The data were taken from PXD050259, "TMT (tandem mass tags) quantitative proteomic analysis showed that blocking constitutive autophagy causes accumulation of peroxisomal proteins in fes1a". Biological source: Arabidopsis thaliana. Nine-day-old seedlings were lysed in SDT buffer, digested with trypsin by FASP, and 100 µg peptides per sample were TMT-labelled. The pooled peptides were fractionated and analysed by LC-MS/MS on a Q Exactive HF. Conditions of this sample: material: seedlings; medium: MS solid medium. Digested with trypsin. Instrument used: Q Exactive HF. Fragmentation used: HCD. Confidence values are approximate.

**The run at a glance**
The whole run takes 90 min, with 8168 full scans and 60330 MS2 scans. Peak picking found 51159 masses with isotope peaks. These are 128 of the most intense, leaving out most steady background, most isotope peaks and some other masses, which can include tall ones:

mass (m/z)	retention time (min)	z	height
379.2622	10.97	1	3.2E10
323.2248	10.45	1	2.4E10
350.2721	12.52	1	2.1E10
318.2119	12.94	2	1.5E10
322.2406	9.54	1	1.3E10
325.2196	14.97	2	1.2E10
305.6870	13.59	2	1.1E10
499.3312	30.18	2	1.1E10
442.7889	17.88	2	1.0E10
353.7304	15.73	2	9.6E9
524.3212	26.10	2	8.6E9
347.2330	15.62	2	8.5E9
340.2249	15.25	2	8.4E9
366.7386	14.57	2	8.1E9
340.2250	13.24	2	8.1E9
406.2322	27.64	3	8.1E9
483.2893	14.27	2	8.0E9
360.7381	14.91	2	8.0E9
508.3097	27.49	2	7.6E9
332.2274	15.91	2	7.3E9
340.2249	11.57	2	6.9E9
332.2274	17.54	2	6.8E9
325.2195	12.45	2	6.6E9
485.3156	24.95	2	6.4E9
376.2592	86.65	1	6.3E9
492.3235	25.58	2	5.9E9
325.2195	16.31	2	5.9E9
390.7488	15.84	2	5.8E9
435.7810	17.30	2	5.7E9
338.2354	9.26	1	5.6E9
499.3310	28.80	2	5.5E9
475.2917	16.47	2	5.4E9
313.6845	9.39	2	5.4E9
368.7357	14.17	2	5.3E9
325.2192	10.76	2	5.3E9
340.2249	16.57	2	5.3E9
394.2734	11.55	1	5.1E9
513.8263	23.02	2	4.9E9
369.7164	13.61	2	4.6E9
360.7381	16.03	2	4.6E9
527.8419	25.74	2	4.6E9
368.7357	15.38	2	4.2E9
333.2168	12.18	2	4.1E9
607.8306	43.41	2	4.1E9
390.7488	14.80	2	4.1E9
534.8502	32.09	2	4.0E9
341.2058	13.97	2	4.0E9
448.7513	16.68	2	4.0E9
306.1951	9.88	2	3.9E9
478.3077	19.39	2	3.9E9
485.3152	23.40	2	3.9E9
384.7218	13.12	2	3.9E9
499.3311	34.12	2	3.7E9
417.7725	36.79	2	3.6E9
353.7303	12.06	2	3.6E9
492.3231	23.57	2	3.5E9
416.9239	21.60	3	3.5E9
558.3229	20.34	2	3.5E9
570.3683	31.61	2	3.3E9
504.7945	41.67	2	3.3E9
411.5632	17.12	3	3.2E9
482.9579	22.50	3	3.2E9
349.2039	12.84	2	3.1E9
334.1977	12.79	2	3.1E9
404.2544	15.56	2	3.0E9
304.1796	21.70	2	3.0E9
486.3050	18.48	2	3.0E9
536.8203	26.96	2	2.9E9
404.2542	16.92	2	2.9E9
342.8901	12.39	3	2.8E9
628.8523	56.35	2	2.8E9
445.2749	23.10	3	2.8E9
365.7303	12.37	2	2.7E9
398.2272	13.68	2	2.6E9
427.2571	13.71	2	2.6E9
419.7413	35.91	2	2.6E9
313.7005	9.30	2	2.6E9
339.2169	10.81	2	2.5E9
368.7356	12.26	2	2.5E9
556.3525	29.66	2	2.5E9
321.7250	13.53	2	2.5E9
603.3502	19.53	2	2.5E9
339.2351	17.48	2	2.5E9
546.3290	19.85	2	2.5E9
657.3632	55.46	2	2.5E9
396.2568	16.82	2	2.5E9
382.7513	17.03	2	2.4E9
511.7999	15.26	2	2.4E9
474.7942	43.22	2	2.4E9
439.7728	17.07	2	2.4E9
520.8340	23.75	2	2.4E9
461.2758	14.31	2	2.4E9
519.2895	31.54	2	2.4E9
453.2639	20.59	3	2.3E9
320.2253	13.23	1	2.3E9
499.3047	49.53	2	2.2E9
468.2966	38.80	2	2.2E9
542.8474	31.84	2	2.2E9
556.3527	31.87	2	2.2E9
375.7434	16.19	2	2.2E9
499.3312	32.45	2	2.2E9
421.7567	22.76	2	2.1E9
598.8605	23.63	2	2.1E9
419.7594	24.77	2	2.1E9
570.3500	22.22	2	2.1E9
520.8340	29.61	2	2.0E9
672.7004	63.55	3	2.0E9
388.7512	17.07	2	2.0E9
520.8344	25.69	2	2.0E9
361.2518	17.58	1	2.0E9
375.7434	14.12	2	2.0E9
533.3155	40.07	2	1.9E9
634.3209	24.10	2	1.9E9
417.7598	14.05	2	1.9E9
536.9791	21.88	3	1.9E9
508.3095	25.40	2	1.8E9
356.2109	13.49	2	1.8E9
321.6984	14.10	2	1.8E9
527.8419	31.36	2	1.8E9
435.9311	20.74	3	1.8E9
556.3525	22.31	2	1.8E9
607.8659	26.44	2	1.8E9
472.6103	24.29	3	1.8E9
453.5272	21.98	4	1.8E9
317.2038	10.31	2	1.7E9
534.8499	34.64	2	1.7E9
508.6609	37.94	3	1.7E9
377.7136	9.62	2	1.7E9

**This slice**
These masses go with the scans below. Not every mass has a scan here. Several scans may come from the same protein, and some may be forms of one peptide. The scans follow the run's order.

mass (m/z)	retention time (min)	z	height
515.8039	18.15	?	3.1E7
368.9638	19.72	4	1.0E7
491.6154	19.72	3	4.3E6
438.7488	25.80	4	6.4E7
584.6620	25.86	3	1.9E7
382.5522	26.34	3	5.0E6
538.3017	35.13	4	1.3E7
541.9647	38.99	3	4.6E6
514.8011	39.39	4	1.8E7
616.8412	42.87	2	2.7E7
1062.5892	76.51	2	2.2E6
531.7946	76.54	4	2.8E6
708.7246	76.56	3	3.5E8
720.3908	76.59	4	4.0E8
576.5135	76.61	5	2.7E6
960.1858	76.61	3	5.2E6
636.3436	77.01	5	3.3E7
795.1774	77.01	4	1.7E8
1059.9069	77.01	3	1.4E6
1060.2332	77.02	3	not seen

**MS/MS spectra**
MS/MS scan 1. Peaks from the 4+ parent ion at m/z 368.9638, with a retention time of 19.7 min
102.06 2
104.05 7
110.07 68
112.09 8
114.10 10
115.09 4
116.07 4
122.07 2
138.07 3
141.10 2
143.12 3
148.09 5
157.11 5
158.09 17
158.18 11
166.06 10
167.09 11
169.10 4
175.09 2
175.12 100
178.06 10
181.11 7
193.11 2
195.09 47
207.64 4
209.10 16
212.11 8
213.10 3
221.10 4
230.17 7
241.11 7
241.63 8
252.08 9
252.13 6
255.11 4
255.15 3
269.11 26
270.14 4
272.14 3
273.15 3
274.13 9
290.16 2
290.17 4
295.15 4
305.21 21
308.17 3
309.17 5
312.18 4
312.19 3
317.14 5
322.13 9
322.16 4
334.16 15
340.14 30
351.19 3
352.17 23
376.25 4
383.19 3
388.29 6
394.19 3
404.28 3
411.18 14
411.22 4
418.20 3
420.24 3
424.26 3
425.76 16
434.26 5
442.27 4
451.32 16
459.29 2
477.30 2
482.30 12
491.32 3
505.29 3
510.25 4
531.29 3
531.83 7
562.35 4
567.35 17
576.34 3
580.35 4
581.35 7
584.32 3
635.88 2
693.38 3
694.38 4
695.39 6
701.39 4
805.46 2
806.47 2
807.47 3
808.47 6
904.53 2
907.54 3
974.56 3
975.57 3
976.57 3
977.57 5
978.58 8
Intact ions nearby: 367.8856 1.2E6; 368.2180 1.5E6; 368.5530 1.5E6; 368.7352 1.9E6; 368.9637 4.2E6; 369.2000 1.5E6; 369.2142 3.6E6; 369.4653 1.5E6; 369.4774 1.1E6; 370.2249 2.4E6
Putative peptide: AMHAVIDRQK(+304.21)
Probability correct: 0.99
Protein: Ribulose bisphosphate carboxylase large chain (rbcL, O03042)
Ion assignments: y1 +K(+304.21) 451.32, y4^2 +DRQ 425.76, y5^2 +I 482.30, y6^2 +V 531.83, y7^2 +A 567.35, y8^2 +H 635.88, y8^3 424.26, b3 +AMH 340.14, b4 +A 411.18, b5 +V 510.25, y2-NH3 562.35, b3-H2O 322.13, a2 175.09, a4 383.19, int(HAV) 308.17, imm(M) 104.05, imm(H) 110.07, imm(R-NH3) 112.09, intact tag 305.21

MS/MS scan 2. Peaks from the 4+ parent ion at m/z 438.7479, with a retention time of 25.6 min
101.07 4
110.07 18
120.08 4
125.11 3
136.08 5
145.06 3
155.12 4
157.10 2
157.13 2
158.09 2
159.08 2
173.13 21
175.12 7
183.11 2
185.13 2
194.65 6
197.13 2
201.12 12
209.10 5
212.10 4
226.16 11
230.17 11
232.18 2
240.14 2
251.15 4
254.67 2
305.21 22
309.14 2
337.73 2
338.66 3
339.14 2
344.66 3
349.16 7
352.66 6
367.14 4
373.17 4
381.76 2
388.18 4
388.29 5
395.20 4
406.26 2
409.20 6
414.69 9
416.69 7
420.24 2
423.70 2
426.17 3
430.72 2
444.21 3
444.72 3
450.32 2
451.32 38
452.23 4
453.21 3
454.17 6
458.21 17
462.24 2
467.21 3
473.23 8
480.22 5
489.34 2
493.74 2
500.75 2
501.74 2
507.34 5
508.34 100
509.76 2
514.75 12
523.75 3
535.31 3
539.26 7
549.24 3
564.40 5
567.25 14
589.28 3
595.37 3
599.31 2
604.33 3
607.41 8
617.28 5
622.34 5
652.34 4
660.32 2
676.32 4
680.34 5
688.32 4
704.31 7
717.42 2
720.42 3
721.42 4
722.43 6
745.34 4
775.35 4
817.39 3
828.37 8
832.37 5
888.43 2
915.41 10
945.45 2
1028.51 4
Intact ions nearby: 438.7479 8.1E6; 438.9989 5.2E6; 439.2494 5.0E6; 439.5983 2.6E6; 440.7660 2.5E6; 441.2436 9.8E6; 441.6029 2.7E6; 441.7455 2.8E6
Putative peptide: LSGGDHIHAGTVVGK(+304.21)
Probability correct: 0.99
Protein: Ribulose bisphosphate carboxylase large chain (rbcL, O03042)
Ion assignments: y1 +K(+304.21) 451.32, y1^2 226.16, y2 +G 508.34, y2^2 254.67, y3 +V 607.41, b2 +LS 201.12, b6 567.25, b7 +I 680.34, b8 +H 817.39, b8^2 409.20, b9 +A 888.43, b9^2 444.72, b10 +G 945.45, b10^2 473.23, b11^2 +T 523.75, b2-H2O 183.11, b3-H2O 240.14, b6-H2O 549.24, b11-H2O^2 514.75, a2 173.13, a6 539.26, a7 652.34, int(SG) 145.06, int(VG) 157.10, int(GT) 159.08, int(HA) 209.10, int(HI) 251.15, int(GGDH) 367.14, imm(H) 110.07, intact tag 305.21

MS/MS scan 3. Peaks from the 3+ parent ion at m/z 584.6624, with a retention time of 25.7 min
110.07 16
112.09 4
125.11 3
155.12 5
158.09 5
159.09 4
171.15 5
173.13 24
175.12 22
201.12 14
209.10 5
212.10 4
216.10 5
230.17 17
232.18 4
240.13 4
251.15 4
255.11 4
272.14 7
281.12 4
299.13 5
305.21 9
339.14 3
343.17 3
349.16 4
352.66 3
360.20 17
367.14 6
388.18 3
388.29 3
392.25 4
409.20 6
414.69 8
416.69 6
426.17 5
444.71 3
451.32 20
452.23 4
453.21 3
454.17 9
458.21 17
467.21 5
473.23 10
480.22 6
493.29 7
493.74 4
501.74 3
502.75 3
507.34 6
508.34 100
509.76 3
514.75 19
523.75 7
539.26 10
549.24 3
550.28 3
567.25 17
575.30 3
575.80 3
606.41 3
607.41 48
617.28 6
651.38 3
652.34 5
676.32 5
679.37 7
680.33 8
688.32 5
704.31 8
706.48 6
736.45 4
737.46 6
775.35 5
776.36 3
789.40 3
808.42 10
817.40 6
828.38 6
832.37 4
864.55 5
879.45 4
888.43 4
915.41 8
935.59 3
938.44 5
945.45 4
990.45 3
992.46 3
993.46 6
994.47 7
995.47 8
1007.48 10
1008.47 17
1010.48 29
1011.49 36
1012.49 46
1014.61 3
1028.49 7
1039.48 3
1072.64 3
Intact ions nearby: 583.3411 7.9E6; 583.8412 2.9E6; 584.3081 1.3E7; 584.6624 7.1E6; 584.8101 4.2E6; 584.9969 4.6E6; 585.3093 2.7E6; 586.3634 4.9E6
Same neutral mass as scan 2, at another charge and at about the same time. Shared peaks include that scan's b8^2, b9, b10, b10^2, b11^2, y1, y2 and y3.
Putative peptide: LSGGDHIHAGTVVGK(+304.21)
Probability correct: 0.99
Protein: Ribulose bisphosphate carboxylase large chain (rbcL, O03042)
Ion assignments: y1 +K(+304.21) 451.32, y2 +G 508.34, y3 +V 607.41, y4 +V 706.48, y6 +GT 864.55, y7 +A 935.59, y8 +H 1072.64, b2 +LS 201.12, b6 567.25, b7 +I 680.33, b8 +H 817.40, b8^2 409.20, b9 +A 888.43, b10 +G 945.45, b10^2 473.23, b11^2 +T 523.75, b3-H2O 240.13, b6-H2O 549.24, b11-H2O 1028.49, b11-H2O^2 514.75, a2 173.13, a6 539.26, a7 652.34, a8 789.40, int(GGDH) 367.14, imm(H) 110.07, intact tag 305.21

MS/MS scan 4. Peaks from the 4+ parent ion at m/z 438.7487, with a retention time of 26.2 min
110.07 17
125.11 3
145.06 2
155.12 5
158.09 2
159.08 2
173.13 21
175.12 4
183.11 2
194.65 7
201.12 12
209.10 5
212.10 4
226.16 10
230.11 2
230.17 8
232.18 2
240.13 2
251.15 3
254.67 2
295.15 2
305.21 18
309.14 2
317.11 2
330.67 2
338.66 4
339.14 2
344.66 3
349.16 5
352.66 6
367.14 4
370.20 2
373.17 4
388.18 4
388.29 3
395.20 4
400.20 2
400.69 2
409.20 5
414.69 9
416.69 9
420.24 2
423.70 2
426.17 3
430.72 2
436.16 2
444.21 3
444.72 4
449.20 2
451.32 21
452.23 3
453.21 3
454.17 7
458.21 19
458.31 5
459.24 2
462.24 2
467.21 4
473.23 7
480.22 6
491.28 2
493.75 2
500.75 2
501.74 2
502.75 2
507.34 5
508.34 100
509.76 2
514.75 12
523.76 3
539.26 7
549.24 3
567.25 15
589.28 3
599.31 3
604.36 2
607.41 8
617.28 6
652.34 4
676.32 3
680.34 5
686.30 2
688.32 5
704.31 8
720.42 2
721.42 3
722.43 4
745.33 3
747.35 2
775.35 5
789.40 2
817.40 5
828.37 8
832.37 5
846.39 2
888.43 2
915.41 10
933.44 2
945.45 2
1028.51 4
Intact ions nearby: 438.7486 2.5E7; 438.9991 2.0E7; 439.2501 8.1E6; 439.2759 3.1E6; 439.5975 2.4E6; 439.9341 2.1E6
The same neutral mass as scan 3, in a different charge state and at about the same time. Shared peaks include scan 3's b8^2, b9, b10, b10^2, b11^2, y1, y2 and y3.
Putative peptide: LSGGDHIHAGTVVGK(+304.21)
Probability correct: 0.99
Protein: Ribulose bisphosphate carboxylase large chain (rbcL, O03042)
Ion assignments: y1 +K(+304.21) 451.32, y1^2 226.16, y2 +G 508.34, y2^2 254.67, y3 +V 607.41, b2 +LS 201.12, b6 567.25, b7 +I 680.34, b8 +H 817.40, b8^2 409.20, b9 +A 888.43, b9^2 444.72, b10 +G 945.45, b10^2 473.23, b11^2 +T 523.76, b2-H2O 183.11, b3-H2O 240.13, b6-H2O 549.24, b8-H2O^2 400.20, b11-H2O^2 514.75, a2 173.13, a6 539.26, a7 652.34, a8 789.40, int(SG) 145.06, int(GT) 159.08, int(HA) 209.10, int(AGT-H2O) 212.10, int(AGT) 230.11, int(HI) 251.15, int(SGGD) 317.11, int(GGDH) 367.14, imm(H) 110.07, intact tag 305.21

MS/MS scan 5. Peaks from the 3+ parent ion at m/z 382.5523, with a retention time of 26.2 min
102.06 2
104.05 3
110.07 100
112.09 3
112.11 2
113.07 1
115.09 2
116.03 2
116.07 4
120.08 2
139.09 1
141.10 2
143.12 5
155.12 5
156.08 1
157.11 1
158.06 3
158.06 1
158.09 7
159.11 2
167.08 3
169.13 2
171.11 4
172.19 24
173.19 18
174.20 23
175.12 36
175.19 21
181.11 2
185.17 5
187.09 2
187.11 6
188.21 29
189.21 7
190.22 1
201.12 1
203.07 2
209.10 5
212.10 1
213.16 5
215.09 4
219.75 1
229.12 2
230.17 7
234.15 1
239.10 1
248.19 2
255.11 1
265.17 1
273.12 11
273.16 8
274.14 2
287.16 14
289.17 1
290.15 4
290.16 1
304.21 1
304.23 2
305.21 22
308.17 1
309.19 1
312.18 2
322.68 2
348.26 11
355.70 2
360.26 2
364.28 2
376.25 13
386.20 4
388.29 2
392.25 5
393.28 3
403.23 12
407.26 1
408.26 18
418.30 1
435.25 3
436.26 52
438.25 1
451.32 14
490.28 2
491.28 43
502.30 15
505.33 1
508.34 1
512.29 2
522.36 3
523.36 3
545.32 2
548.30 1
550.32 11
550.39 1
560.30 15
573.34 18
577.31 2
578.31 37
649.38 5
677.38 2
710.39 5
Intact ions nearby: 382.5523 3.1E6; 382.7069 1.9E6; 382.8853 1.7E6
Putative peptide: (+304.21)-MHAVIDR
Probability correct: 0.99
Protein: Ribulose bisphosphate carboxylase large chain (rbcL, O03042)
Ion assignments: y1 +R 175.12, y2 +D 290.15, y3 +I 403.23, y4 +V 502.30, y5 +A 573.34, y6 +H 710.39, y6^2 355.70, b1 +(+304.21)-M 436.26, b2^2 +H 287.16, b3^2 +A 322.68, y1-H2O 157.11, y1-NH3 158.09, y2-NH3 273.12, y3-NH3 386.20, a1 408.26, a2 545.32, int(AV-CO) 143.12, int(AV) 171.11, int(HA-CO) 181.11, int(VI-CO) 185.17, int(ID-CO) 201.12, int(HA) 209.10, int(VI) 213.16, int(ID) 229.12, int(HAV) 308.17, imm(M) 104.05, imm(H) 110.07, imm(R-NH3) 112.09, intact tag 305.21

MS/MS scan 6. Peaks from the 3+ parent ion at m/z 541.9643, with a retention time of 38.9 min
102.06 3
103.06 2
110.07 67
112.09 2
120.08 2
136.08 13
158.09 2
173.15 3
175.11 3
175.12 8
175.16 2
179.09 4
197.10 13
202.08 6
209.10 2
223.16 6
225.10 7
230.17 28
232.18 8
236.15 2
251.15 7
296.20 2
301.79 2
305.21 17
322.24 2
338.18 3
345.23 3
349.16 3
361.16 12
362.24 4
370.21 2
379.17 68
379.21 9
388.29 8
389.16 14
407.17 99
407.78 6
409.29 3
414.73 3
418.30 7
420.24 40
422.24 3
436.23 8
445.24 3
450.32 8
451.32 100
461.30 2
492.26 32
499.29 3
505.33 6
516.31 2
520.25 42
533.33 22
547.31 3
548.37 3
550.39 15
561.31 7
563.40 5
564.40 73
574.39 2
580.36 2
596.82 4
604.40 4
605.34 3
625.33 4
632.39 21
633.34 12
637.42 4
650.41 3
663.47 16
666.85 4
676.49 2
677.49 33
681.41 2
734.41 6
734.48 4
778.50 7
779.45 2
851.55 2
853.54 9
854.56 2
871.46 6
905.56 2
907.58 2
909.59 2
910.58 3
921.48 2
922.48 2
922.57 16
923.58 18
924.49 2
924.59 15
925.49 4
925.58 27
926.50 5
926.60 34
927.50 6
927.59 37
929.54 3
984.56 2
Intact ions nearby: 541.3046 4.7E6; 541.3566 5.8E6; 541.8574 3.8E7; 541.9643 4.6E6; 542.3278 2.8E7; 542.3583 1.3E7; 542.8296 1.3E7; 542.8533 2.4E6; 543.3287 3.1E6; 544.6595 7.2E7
Putative peptide: (+304.21)-LSGGDHIHAGTVVG
Probability correct: 0.75
Alternative assignments: something else, 0.25
Protein: Ribulose bisphosphate carboxylase large chain (rbcL, O03042), if the peptide is right
Ion assignments: y2 +VG 175.11, b1 +(+304.21)-L 418.30, b2 +S 505.33, b5 +GGD 734.41, b6 +H 871.46, b6^2 436.23, b8^2 +IH 561.31, b9^2 +A 596.82, b10^2 +G 625.33, b11-H2O^2 666.85, imm(H) 110.07, intact tag 305.21

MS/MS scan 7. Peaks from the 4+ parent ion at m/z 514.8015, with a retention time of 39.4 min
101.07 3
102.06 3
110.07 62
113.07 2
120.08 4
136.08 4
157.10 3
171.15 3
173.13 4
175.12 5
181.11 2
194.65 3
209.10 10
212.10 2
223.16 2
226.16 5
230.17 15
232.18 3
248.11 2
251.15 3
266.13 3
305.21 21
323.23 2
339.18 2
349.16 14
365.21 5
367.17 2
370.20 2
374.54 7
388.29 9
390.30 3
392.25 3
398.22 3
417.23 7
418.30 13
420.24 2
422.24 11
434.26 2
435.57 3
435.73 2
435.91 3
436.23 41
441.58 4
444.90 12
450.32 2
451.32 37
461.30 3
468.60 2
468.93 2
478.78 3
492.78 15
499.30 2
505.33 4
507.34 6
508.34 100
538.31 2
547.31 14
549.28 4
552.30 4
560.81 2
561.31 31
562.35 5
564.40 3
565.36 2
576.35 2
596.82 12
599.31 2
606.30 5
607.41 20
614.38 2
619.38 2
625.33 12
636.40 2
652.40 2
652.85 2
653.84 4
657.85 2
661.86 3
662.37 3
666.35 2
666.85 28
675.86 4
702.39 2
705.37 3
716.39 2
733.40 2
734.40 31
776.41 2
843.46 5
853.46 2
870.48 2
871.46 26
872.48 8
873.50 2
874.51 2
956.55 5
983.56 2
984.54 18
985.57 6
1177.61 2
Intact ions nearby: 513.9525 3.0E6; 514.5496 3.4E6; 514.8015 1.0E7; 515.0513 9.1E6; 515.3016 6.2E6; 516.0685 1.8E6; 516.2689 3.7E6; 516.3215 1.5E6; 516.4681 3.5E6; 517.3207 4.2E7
Relative to scan 4, the neutral mass is about 304.21 Da heavier. The peaks in common include that scan's y1, y1^2, y2 and y3. Shifted by that mass, divided by the ion's charge: scan 4's b2 to 505.33, b6 to 871.46, b7 to 984.54, b8^2 to 561.31, b9^2 to 596.82.
Putative peptide: (+304.21)-LSGGDHIHAGTVVGK(+304.21)
Probability correct: 0.99
Protein: Ribulose bisphosphate carboxylase large chain (rbcL, O03042)
Ion assignments: y1 +K(+304.21) 451.32, y1^2 226.16, y2 +G 508.34, y3 +V 607.41, b1 +(+304.21)-L 418.30, b2 +S 505.33, b3 +G 562.35, b4 +G 619.38, b5 +D 734.40, b6 +H 871.46, b6^2 436.23, b7 +I 984.54, b7^2 492.78, b8^2 +H 561.31, b8^3 374.54, b9^2 +A 596.82, b9^3 398.22, b10^2 +G 625.33, b10^3 417.23, b11^2 +T 675.86, b5-H2O 716.39, b8-H2O^2 552.30, b11-H2O^2 666.85, a1 390.30, a6 843.46, a7 956.55, int(VG) 157.10, int(HA-CO) 181.11, int(HA) 209.10, int(HI-CO) 223.16, int(HI) 251.15, int(HAG) 266.13, int(HAGT) 367.17, imm(H) 110.07, intact tag 305.21

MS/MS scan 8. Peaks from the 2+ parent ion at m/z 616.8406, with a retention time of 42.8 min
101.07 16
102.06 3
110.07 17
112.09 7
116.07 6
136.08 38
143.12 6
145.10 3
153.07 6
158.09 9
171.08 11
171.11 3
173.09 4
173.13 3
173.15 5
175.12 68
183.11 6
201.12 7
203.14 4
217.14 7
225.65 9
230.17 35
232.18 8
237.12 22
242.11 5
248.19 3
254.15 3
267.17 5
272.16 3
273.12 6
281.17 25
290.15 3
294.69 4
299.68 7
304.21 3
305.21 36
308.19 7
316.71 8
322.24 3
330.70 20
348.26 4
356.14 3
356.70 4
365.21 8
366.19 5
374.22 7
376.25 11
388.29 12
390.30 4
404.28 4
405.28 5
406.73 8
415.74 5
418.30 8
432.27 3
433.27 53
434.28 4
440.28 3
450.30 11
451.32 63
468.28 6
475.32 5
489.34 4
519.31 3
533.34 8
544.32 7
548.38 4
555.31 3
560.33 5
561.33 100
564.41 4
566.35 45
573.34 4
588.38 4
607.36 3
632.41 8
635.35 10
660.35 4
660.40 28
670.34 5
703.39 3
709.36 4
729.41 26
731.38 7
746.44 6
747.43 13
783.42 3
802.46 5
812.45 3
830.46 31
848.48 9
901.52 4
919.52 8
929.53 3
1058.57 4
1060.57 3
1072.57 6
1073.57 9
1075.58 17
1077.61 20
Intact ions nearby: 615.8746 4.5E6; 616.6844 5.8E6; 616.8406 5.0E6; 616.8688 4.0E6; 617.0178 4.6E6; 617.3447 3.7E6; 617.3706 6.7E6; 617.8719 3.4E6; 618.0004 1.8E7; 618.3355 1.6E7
Relative to scan 5, the neutral mass is about 87.03 Da heavier. Recurring here: that scan's y1, y2 and y5. Shifted by that mass, divided by the ion's charge: scan 5's b3^2 to 366.19 (b4^2 here).
Putative peptide: (+304.21)-AM(+15.99)HAVIDR
Probability correct: 0.99
Protein: Ribulose bisphosphate carboxylase large chain (rbcL, O03042)
Ion assignments: y1 +R 175.12, y2 +D 290.15, y5 +AVI 573.34, b1 +(+304.21)-A 376.25, b3 +M(+15.99)H 660.35, b4 +A 731.38, b4^2 366.19, b7 +VID 1058.57, y1-NH3 158.09, y2-NH3 273.12, a1 348.26, a4 703.39, imm(H) 110.07, imm(R-NH3) 112.09, intact tag 305.21
Likely also present: (+304.21)-QQVSTAVTYDK(+304.21)/3 at m/z 616.68, with y1 451.32, b2 561.33, y2 566.35, b3 660.40, y3 729.41, b4 747.43, y4 830.46, b5 848.48, b6 919.52, y5 929.53

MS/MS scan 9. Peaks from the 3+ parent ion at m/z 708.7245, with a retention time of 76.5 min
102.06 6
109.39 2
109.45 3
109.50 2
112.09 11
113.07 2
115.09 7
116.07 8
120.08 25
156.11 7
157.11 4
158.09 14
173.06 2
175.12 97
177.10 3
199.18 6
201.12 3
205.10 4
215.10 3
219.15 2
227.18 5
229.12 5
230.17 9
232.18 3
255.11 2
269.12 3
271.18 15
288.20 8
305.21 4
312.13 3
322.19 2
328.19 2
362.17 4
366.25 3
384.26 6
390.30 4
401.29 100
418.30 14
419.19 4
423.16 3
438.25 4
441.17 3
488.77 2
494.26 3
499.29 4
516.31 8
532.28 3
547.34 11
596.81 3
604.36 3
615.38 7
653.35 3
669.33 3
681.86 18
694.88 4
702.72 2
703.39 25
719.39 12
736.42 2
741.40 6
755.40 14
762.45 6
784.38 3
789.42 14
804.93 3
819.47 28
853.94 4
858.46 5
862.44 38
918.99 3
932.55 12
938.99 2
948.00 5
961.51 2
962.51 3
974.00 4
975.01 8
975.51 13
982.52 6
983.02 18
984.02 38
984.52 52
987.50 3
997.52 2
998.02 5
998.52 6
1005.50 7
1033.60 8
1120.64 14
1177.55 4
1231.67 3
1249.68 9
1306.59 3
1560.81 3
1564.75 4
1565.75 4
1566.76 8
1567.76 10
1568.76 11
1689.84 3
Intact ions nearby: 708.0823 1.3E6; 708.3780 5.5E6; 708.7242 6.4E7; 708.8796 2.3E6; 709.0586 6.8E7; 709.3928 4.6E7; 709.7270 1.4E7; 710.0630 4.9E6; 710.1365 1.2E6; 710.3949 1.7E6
Putative peptide: (+304.21)-LEGDRESTLGFVDLLR
Probability correct: 0.99
Protein: Ribulose bisphosphate carboxylase large chain (rbcL, O03042)
Ion assignments: y1 +R 175.12, y2 +L 288.20, y3 +L 401.29, y4 +D 516.31, y5 +V 615.38, y6 +F 762.45, y7 +G 819.47, y8 +L 932.55, y9 +T 1033.60, y10 +S 1120.64, y11 +E 1249.68, y12^2 +R 703.39, y14^2 +GD 789.42, y15^2 +E 853.94, b1 +(+304.21)-L 418.30, b2 +E 547.34, b3 +G 604.36, b4 +D 719.39, b5^2 +R 438.25, b8^2 +EST 596.81, b9^2 +L 653.35, b10^2 +G 681.86, b11^2 +F 755.40, b12^2 +V 804.93, b13^2 +D 862.44, b14^2 +L 918.99, y1-H2O 157.11, y1-NH3 158.09, y2-NH3 271.18, y3-NH3 384.26, y4-NH3 499.29, y11-H2O 1231.67, y12-NH3^2 694.88, y14-NH3 1560.81, y15-NH3 1689.84, b5-NH3 858.46, b6-NH3 987.50, b6-NH3^2 494.26, a1 390.30, precursor-H2O^3 702.72, int(GD) 173.06, int(GF-CO) 177.10, int(LL-CO) 199.18, int(DL-CO) 201.12, int(GF) 205.10, int(VD) 215.10, int(LL) 227.18, int(DL) 229.12, int(VDL) 328.19, int(FVD) 362.17, int(GFVD) 419.19, imm(E) 102.06, imm(R-NH3) 112.09, imm(F) 120.08, intact tag 305.21

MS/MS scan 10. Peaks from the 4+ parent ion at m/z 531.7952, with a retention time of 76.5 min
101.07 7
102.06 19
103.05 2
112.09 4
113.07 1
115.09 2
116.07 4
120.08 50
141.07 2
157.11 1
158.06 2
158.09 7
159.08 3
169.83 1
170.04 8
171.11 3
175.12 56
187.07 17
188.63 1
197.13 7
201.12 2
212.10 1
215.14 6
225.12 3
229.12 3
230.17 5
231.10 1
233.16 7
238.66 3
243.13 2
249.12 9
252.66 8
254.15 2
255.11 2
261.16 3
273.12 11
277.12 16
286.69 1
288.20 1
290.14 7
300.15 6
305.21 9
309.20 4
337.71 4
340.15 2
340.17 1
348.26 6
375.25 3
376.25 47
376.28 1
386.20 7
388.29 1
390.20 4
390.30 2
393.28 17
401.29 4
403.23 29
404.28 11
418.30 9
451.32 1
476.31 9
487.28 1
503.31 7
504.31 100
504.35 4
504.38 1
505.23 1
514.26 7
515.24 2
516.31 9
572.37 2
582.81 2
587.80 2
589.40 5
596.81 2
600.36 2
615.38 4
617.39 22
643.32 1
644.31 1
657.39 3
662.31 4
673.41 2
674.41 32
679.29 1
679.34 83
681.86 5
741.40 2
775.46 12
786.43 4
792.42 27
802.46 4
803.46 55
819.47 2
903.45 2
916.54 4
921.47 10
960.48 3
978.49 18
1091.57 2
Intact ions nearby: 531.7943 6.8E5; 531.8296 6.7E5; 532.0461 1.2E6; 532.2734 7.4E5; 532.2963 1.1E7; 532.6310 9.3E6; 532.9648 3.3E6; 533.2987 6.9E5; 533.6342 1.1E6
The same neutral mass as scan 9, at another charge and at about the same time. Shared peaks include scan 9's b8^2, b10^2, y1, y2, y3, y4, y5 and y7.
Putative peptide: (+304.21)-LEGDRESTLGFVDLLR
Probability correct: 0.99
Protein: Ribulose bisphosphate carboxylase large chain (rbcL, O03042)
Ion assignments: y1 +R 175.12, y2 +L 288.20, y3 +L 401.29, y4 +D 516.31, y5 +V 615.38, y7 +GF 819.47, b1 +(+304.21)-L 418.30, b7 1091.57, b8^2 +T 596.81, b10^2 +LG 681.86, y1-H2O 157.11, y1-NH3 158.09, b8-H2O^2 587.80, a1 390.30, imm(E) 102.06, imm(R-NH3) 112.09, imm(F) 120.08, intact tag 305.21
Likely also present: (+304.21)-AQLGEIFELDR/3 at m/z 532.30, with y2 290.14, y3 403.23, b2 504.31, b3 617.39, b4 674.41, y5 679.34, y6 792.42, b5 803.46, b6 916.54, y7 921.47, y8 978.49

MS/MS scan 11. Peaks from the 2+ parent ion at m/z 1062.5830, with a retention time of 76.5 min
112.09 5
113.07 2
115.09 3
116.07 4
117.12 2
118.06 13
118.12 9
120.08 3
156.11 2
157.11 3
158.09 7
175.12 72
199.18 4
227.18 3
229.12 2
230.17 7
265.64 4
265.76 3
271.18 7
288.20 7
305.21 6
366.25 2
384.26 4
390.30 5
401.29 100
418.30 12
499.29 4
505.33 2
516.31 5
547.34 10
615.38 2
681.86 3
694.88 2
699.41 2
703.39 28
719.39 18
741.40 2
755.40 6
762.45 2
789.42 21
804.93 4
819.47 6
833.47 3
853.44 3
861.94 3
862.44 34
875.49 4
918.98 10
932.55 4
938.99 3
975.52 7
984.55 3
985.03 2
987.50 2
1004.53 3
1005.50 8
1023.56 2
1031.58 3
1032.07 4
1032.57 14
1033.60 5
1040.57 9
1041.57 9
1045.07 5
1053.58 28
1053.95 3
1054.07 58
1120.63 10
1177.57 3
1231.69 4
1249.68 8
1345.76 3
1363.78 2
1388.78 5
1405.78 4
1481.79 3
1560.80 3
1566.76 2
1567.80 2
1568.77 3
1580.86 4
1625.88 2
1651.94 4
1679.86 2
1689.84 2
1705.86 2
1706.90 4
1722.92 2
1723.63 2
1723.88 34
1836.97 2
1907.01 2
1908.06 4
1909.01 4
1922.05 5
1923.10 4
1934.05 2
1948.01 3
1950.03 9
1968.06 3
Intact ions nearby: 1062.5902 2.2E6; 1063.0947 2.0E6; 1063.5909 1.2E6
Same neutral mass as scan 9, at another charge and at about the same time. The peaks in common include that scan's y6, y7, y8, y9, y10, y11, y12^2 and y14^2.
Putative peptide: (+304.21)-LEGDRESTLGFVDLLR
Probability correct: 0.99
Protein: Ribulose bisphosphate carboxylase large chain (rbcL, O03042)
Ion assignments: y1 +R 175.12, y2 +L 288.20, y3 +L 401.29, y4 +D 516.31, y5 +V 615.38, y6 +F 762.45, y7 +G 819.47, y8 +L 932.55, y9 +T 1033.60, y10 +S 1120.63, y11 +E 1249.68, y12 +R 1405.78, y12^2 703.39, y14^2 +GD 789.42, b1 +(+304.21)-L 418.30, b2 +E 547.34, b4 +GD 719.39, b5 +R 875.49, b6 +E 1004.53, b10^2 681.86, b11^2 +F 755.40, b12^2 +V 804.93, b13 +D 1723.88, b13^2 862.44, b14 +L 1836.97, b14^2 918.98, b15 +L 1950.03, b15^2 975.52, y1-H2O 157.11, y1-NH3 158.09, y2-NH3 271.18, y3-NH3 384.26, y4-NH3 499.29, y12-NH3^2 694.88, y14-NH3 1560.80, y15-NH3 1689.84, b6-NH3 987.50, b13-H2O 1705.86, b13-H2O^2 853.44, a1 390.30, a15 1922.05, precursor-H2O^2 1053.58, precursor-NH3^2 1054.07, int(LL-CO) 199.18, int(LL) 227.18, int(DL) 229.12, imm(R-NH3) 112.09, imm(F) 120.08, intact tag 305.21

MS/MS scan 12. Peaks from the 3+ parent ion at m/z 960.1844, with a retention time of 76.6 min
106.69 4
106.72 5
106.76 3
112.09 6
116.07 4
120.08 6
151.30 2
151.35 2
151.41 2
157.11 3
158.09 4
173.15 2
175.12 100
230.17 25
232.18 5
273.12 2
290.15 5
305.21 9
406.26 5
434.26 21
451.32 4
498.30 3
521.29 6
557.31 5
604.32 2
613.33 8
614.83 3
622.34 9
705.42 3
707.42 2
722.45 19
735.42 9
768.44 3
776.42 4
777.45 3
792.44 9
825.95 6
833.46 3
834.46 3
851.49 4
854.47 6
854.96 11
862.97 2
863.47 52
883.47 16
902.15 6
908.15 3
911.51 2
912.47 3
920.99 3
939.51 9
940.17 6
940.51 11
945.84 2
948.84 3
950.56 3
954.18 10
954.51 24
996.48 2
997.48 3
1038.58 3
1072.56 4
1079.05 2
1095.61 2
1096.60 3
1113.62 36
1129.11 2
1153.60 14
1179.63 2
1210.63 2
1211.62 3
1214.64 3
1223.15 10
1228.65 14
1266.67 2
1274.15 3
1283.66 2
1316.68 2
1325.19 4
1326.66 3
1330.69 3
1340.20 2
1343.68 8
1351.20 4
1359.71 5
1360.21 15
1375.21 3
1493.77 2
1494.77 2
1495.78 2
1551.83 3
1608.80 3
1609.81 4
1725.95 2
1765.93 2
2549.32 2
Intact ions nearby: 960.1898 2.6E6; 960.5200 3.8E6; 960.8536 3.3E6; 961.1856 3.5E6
Putative peptide: (+304.21)-ESTLGFVDLLRDDYVEK(+304.21)DR
Probability correct: 0.99
Protein: Ribulose bisphosphate carboxylase large chain (rbcL, O03042)
Ion assignments: y1 +R 175.12, y2 +D 290.15, y3 +K(+304.21) 722.45, y4 +E 851.49, y5 +V 950.56, y6 +Y 1113.62, y6^2 557.31, y7 +D 1228.65, y7^2 614.83, y8 +D 1343.68, y11 +LLR 1725.95, y11^2 863.47, y12^2 +D 920.99, y15^2 +GFV 1072.56, y16^2 +L 1129.11, y17^2 +T 1179.63, y18^2 +S 1223.15, b1 +(+304.21)-E 434.26, b2 +S 521.29, b3 +T 622.34, b4 +L 735.42, b5 +G 792.44, b6 +F 939.51, b7 +V 1038.58, b8 +D 1153.60, b11^2 +LLR 768.44, b12^2 +D 825.95, b13 +D 1765.93, b13^2 883.47, b16^2 +YVE 1079.05, y1-H2O 157.11, y1-NH3 158.09, y2-NH3 273.12, y3-NH3 705.42, y4-NH3 834.46, y6-H2O 1095.61, y6-NH3 1096.60, y7-H2O 1210.63, y7-NH3 1211.62, y11-H2O^2 854.47, y11-NH3^2 854.96, y12-NH3^2 912.47, y18-NH3^2 1214.64, b3-H2O 604.32, a1 406.26, a4 707.42, a6 911.51, precursor-H2O^3 954.18, precursor-NH3^3 954.51, int(DLLR) 498.30, imm(R-NH3) 112.09, imm(F) 120.08, intact tag 305.21, b6 isotope 940.51

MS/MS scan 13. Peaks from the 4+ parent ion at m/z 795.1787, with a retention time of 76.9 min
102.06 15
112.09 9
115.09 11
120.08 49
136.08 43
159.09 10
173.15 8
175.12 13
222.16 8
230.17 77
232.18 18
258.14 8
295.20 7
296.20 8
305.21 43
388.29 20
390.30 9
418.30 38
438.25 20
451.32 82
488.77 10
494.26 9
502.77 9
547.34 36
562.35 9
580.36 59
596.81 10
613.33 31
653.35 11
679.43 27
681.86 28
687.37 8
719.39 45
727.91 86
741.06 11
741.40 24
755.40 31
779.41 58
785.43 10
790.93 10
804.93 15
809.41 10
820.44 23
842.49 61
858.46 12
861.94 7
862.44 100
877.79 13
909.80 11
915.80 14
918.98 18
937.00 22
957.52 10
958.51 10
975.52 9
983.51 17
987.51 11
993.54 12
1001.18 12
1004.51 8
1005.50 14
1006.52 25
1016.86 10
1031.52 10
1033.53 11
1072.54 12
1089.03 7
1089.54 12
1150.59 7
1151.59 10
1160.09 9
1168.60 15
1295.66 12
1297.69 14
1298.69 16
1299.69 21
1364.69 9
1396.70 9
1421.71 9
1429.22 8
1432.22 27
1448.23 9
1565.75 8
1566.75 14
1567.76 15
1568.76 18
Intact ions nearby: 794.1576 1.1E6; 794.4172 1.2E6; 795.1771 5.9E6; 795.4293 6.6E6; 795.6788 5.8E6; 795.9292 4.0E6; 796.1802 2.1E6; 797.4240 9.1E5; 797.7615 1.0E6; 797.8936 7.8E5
Relative to scan 10, the neutral mass is about 1053.53 Da heavier. Recurring here: scan 10's b1, b8^2 and b10^2.
Putative peptide: (+304.21)-LEGDRESTLGFVDLLRDDYVEK(+304.21)
Probability correct: 0.99
Protein: Ribulose bisphosphate carboxylase large chain (rbcL, O03042)
Ion assignments: y1 +K(+304.21) 451.32, y2 +E 580.36, y3 +V 679.43, y4 +Y 842.49, y5 +D 957.52, y6 +D 1072.54, y9^2 +LLR 727.91, y13^2 937.00, y14^2 +L 993.54, y18^3 820.44, y20^3 +GD 877.79, b1 +(+304.21)-L 418.30, b2 +E 547.34, b4 +GD 719.39, b5^2 +R 438.25, b6^2 +E 502.77, b8^2 +ST 596.81, b9^2 +L 653.35, b10^2 +G 681.86, b11^2 +F 755.40, b12^2 +V 804.93, b13^2 +D 862.44, b14^2 +L 918.98, b15^2 +L 975.52, b17^3 +RD 741.06, b18^2 +D 1168.60, b18^3 779.41, b21^3 +YVE 909.80, y2-H2O 562.35, b5-NH3 858.46, b6-NH3 987.51, b6-NH3^2 494.26, b18-NH3^2 1160.09, a1 390.30, precursor-NH3^4 790.93, imm(E) 102.06, imm(R-NH3) 112.09, imm(F) 120.08, imm(Y) 136.08, intact tag 305.21, b17^3 isotope 741.40

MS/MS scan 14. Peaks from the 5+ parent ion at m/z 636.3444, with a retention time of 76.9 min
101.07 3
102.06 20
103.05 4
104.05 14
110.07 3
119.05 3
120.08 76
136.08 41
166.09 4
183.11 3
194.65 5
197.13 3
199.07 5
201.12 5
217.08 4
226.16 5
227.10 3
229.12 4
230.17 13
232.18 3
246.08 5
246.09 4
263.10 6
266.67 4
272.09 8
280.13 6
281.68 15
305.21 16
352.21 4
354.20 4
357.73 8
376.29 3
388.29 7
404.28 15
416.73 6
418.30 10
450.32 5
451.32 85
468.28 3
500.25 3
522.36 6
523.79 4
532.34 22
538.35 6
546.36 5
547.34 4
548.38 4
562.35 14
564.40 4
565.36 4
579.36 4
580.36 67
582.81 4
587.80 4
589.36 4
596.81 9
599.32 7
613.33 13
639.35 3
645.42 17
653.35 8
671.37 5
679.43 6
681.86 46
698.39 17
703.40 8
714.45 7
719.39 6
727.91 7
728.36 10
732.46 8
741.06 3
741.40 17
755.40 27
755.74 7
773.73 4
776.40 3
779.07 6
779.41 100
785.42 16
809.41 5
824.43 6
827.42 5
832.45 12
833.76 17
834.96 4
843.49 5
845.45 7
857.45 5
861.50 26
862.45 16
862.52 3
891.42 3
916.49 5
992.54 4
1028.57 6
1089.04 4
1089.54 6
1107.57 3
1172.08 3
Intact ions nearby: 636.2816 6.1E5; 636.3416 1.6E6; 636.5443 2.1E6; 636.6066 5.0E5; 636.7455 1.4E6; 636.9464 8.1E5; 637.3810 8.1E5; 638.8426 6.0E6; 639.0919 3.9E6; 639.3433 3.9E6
The same neutral mass as scan 13, in a different charge state and at about the same time. Recurring here: that scan's b11^2, b13^2, b17^3, b18^3, y1, y2, y3 and y9^2.
Putative peptide: (+304.21)-LEGDRESTLGFVDLLRDDYVEK(+304.21)
Probability correct: 0.99
Protein: Ribulose bisphosphate carboxylase large chain (rbcL, O03042)
Ion assignments: y1 +K(+304.21) 451.32, y1^2 226.16, y2 +E 580.36, y3 +V 679.43, y8^2 671.37, y9^2 +L 727.91, y10^2 +D 785.42, y11^2 +V 834.96, b1 +(+304.21)-L 418.30, b2 +E 547.34, b4 +GD 719.39, b8^2 596.81, b9^2 +L 653.35, b10^2 +G 681.86, b11^2 +F 755.40, b13^2 +VD 862.45, b17^3 741.06, b18^3 +D 779.41, b19^3 +Y 833.76, y2-H2O 562.35, y2-H2O^2 281.68, b8-H2O^2 587.80, int(ES-H2O) 199.07, int(DL-CO) 201.12, int(ES) 217.08, int(DL) 229.12, int(LRDD) 500.25, imm(E) 102.06, imm(F) 120.08, imm(Y) 136.08, intact tag 305.21
Likely also present: (+304.21)-VQLSEMNF/2 at m/z 636.34, with y1 166.09, y2 280.13, b2 532.34, b3 645.42, b4 732.46, b5 861.50, b6 992.54

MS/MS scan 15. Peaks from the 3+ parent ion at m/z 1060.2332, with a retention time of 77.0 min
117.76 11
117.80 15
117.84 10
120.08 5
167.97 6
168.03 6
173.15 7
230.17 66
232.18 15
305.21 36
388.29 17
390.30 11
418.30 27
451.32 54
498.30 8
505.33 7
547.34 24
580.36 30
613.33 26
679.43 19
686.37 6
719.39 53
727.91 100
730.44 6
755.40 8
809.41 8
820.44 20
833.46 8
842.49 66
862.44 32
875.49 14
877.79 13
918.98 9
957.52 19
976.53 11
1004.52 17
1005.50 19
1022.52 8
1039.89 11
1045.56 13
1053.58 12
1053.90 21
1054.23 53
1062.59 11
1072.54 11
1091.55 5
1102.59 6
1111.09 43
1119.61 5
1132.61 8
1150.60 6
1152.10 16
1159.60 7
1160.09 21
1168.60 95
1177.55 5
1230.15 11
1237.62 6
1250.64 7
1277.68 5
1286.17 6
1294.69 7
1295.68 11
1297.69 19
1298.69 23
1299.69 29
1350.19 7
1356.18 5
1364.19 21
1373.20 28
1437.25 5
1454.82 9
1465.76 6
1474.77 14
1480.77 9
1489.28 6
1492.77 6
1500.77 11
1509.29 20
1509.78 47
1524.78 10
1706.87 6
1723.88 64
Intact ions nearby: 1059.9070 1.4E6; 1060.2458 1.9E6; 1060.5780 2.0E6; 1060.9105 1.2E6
Putative peptide: (+304.21)-LEGDRESTLGFVDLLRDDYVEK(+304.21) as its M+1 isotope
Probability correct: 0.99
Protein: Ribulose bisphosphate carboxylase large chain (rbcL, O03042)
Ion assignments: y1 +K(+304.21) 451.32, y2 +E 580.36, y3 +V 679.43, y4 +Y 842.49, y5 +D 957.52, y6 +D 1072.54, y9 +LLR 1454.82, y9^2 727.91, y17^2 1152.10, y18^2 +R 1230.15, y20^3 +GD 877.79, b1 +(+304.21)-L 418.30, b2 +E 547.34, b4 +GD 719.39, b5 +R 875.49, b6 +E 1004.52, b11 1509.78, b11^2 755.40, b13 +VD 1723.88, b13^2 862.44, b14^2 +L 918.98, b16^2 +LR 1053.58, b17^2 +D 1111.09, b18^2 +D 1168.60, b21^2 +YVE 1364.19, b11-NH3 1492.77, b17-NH3^2 1102.59, b18-H2O^2 1159.60, b18-NH3^2 1160.09, a1 390.30, a6 976.53, precursor-H2O^3 1053.90, precursor-NH3^3 1054.23, int(DLLR) 498.30, imm(F) 120.08, intact tag 305.21

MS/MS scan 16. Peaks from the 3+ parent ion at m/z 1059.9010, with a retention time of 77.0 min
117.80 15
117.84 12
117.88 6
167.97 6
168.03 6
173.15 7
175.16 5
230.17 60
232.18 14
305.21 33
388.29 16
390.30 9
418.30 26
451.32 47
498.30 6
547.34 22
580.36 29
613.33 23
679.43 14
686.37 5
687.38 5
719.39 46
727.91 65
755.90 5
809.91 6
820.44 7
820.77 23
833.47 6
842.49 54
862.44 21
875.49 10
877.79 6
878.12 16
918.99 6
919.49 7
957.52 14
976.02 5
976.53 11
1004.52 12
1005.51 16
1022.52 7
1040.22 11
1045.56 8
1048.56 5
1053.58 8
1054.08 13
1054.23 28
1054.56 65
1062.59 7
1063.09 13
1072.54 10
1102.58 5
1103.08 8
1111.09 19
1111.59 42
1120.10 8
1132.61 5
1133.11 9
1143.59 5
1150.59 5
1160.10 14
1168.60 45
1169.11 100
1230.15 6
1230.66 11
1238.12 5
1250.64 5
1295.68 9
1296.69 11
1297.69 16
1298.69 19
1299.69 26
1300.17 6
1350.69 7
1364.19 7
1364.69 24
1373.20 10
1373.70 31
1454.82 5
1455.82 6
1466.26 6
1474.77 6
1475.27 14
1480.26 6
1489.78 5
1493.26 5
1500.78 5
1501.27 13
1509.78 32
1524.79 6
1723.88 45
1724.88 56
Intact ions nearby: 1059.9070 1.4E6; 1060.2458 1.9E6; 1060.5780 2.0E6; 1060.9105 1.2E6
The same neutral mass as scan 14, in a different charge state and at about the same time. The peaks in common include scan 14's b1, b2, b4, b13^2, y1, y2, y3 and y9^2.
Putative peptide: (+304.21)-LEGDRESTLGFVDLLRDDYVEK(+304.21)
Probability correct: 0.99
Protein: Ribulose bisphosphate carboxylase large chain (rbcL, O03042)
Ion assignments: y1 +K(+304.21) 451.32, y2 +E 580.36, y3 +V 679.43, y4 +Y 842.49, y5 +D 957.52, y6 +D 1072.54, y9 +LLR 1454.82, y9^2 727.91, y18^2 1230.15, y20^3 +GD 877.79, b1 +(+304.21)-L 418.30, b2 +E 547.34, b4 +GD 719.39, b5 +R 875.49, b6 +E 1004.52, b11 1509.78, b13 +VD 1723.88, b13^2 862.44, b14^2 +L 918.99, b16^2 +LR 1053.58, b17^2 +D 1111.09, b18^2 +D 1168.60, b21^2 +YVE 1364.19, y17-NH3^2 1143.59, b17-NH3^2 1102.58, b18-NH3^2 1160.10, a1 390.30, a6 976.53, precursor-NH3^3 1054.23, int(DLLR) 498.30, intact tag 305.21, y20^3 isotope 878.12, b14^2 isotope 919.49, b16^2 isotope 1054.08, precursor-NH3^3 isotope 1054.56, b17-NH3^2 isotope 1103.08, b17^2 isotope 1111.59, b18^2 isotope 1169.11, y18^2 isotope 1230.66, y9 isotope 1455.82, b13 isotope 1724.88

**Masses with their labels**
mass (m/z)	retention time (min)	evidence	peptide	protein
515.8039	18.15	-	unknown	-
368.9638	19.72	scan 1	AMHAVIDRQK(+304.21)	rbcL
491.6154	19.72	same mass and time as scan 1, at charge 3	AMHAVIDRQK(+304.21)	rbcL
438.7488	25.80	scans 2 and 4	LSGGDHIHAGTVVGK(+304.21)	rbcL
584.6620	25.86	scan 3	LSGGDHIHAGTVVGK(+304.21)	rbcL
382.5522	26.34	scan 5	(+304.21)-MHAVIDR	rbcL
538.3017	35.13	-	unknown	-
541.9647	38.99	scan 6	(+304.21)-LSGGDHIHAGTVVG (uncertain)	rbcL, if the peptide is right
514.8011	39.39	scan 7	(+304.21)-LSGGDHIHAGTVVGK(+304.21)	rbcL
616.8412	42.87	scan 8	(+304.21)-AM(+15.99)HAVIDR	rbcL
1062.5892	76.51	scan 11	(+304.21)-LEGDRESTLGFVDLLR	rbcL
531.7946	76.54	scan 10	(+304.21)-LEGDRESTLGFVDLLR	rbcL
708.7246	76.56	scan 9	(+304.21)-LEGDRESTLGFVDLLR	rbcL
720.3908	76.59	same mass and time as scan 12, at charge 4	(+304.21)-ESTLGFVDLLRDDYVEK(+304.21)DR	rbcL
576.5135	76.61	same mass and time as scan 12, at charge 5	(+304.21)-ESTLGFVDLLRDDYVEK(+304.21)DR	rbcL
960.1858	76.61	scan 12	(+304.21)-ESTLGFVDLLRDDYVEK(+304.21)DR	rbcL
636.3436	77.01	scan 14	(+304.21)-LEGDRESTLGFVDLLRDDYVEK(+304.21)	rbcL
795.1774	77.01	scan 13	(+304.21)-LEGDRESTLGFVDLLRDDYVEK(+304.21)	rbcL
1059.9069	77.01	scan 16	(+304.21)-LEGDRESTLGFVDLLRDDYVEK(+304.21)	rbcL
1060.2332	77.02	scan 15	(+304.21)-LEGDRESTLGFVDLLRDDYVEK(+304.21) as its M+1 isotope	rbcL

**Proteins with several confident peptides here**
- Scans 1, 2, 3, 4, 5, 7, 8, 9, 10, 11, 12, 13, 14, 15 and 16: 7 peptides of Ribulose bisphosphate carboxylase large chain (rbcL, O03042). These scans cover residues 296-305 and 320-358 of its 479 residues. Scan 6 may belong here too.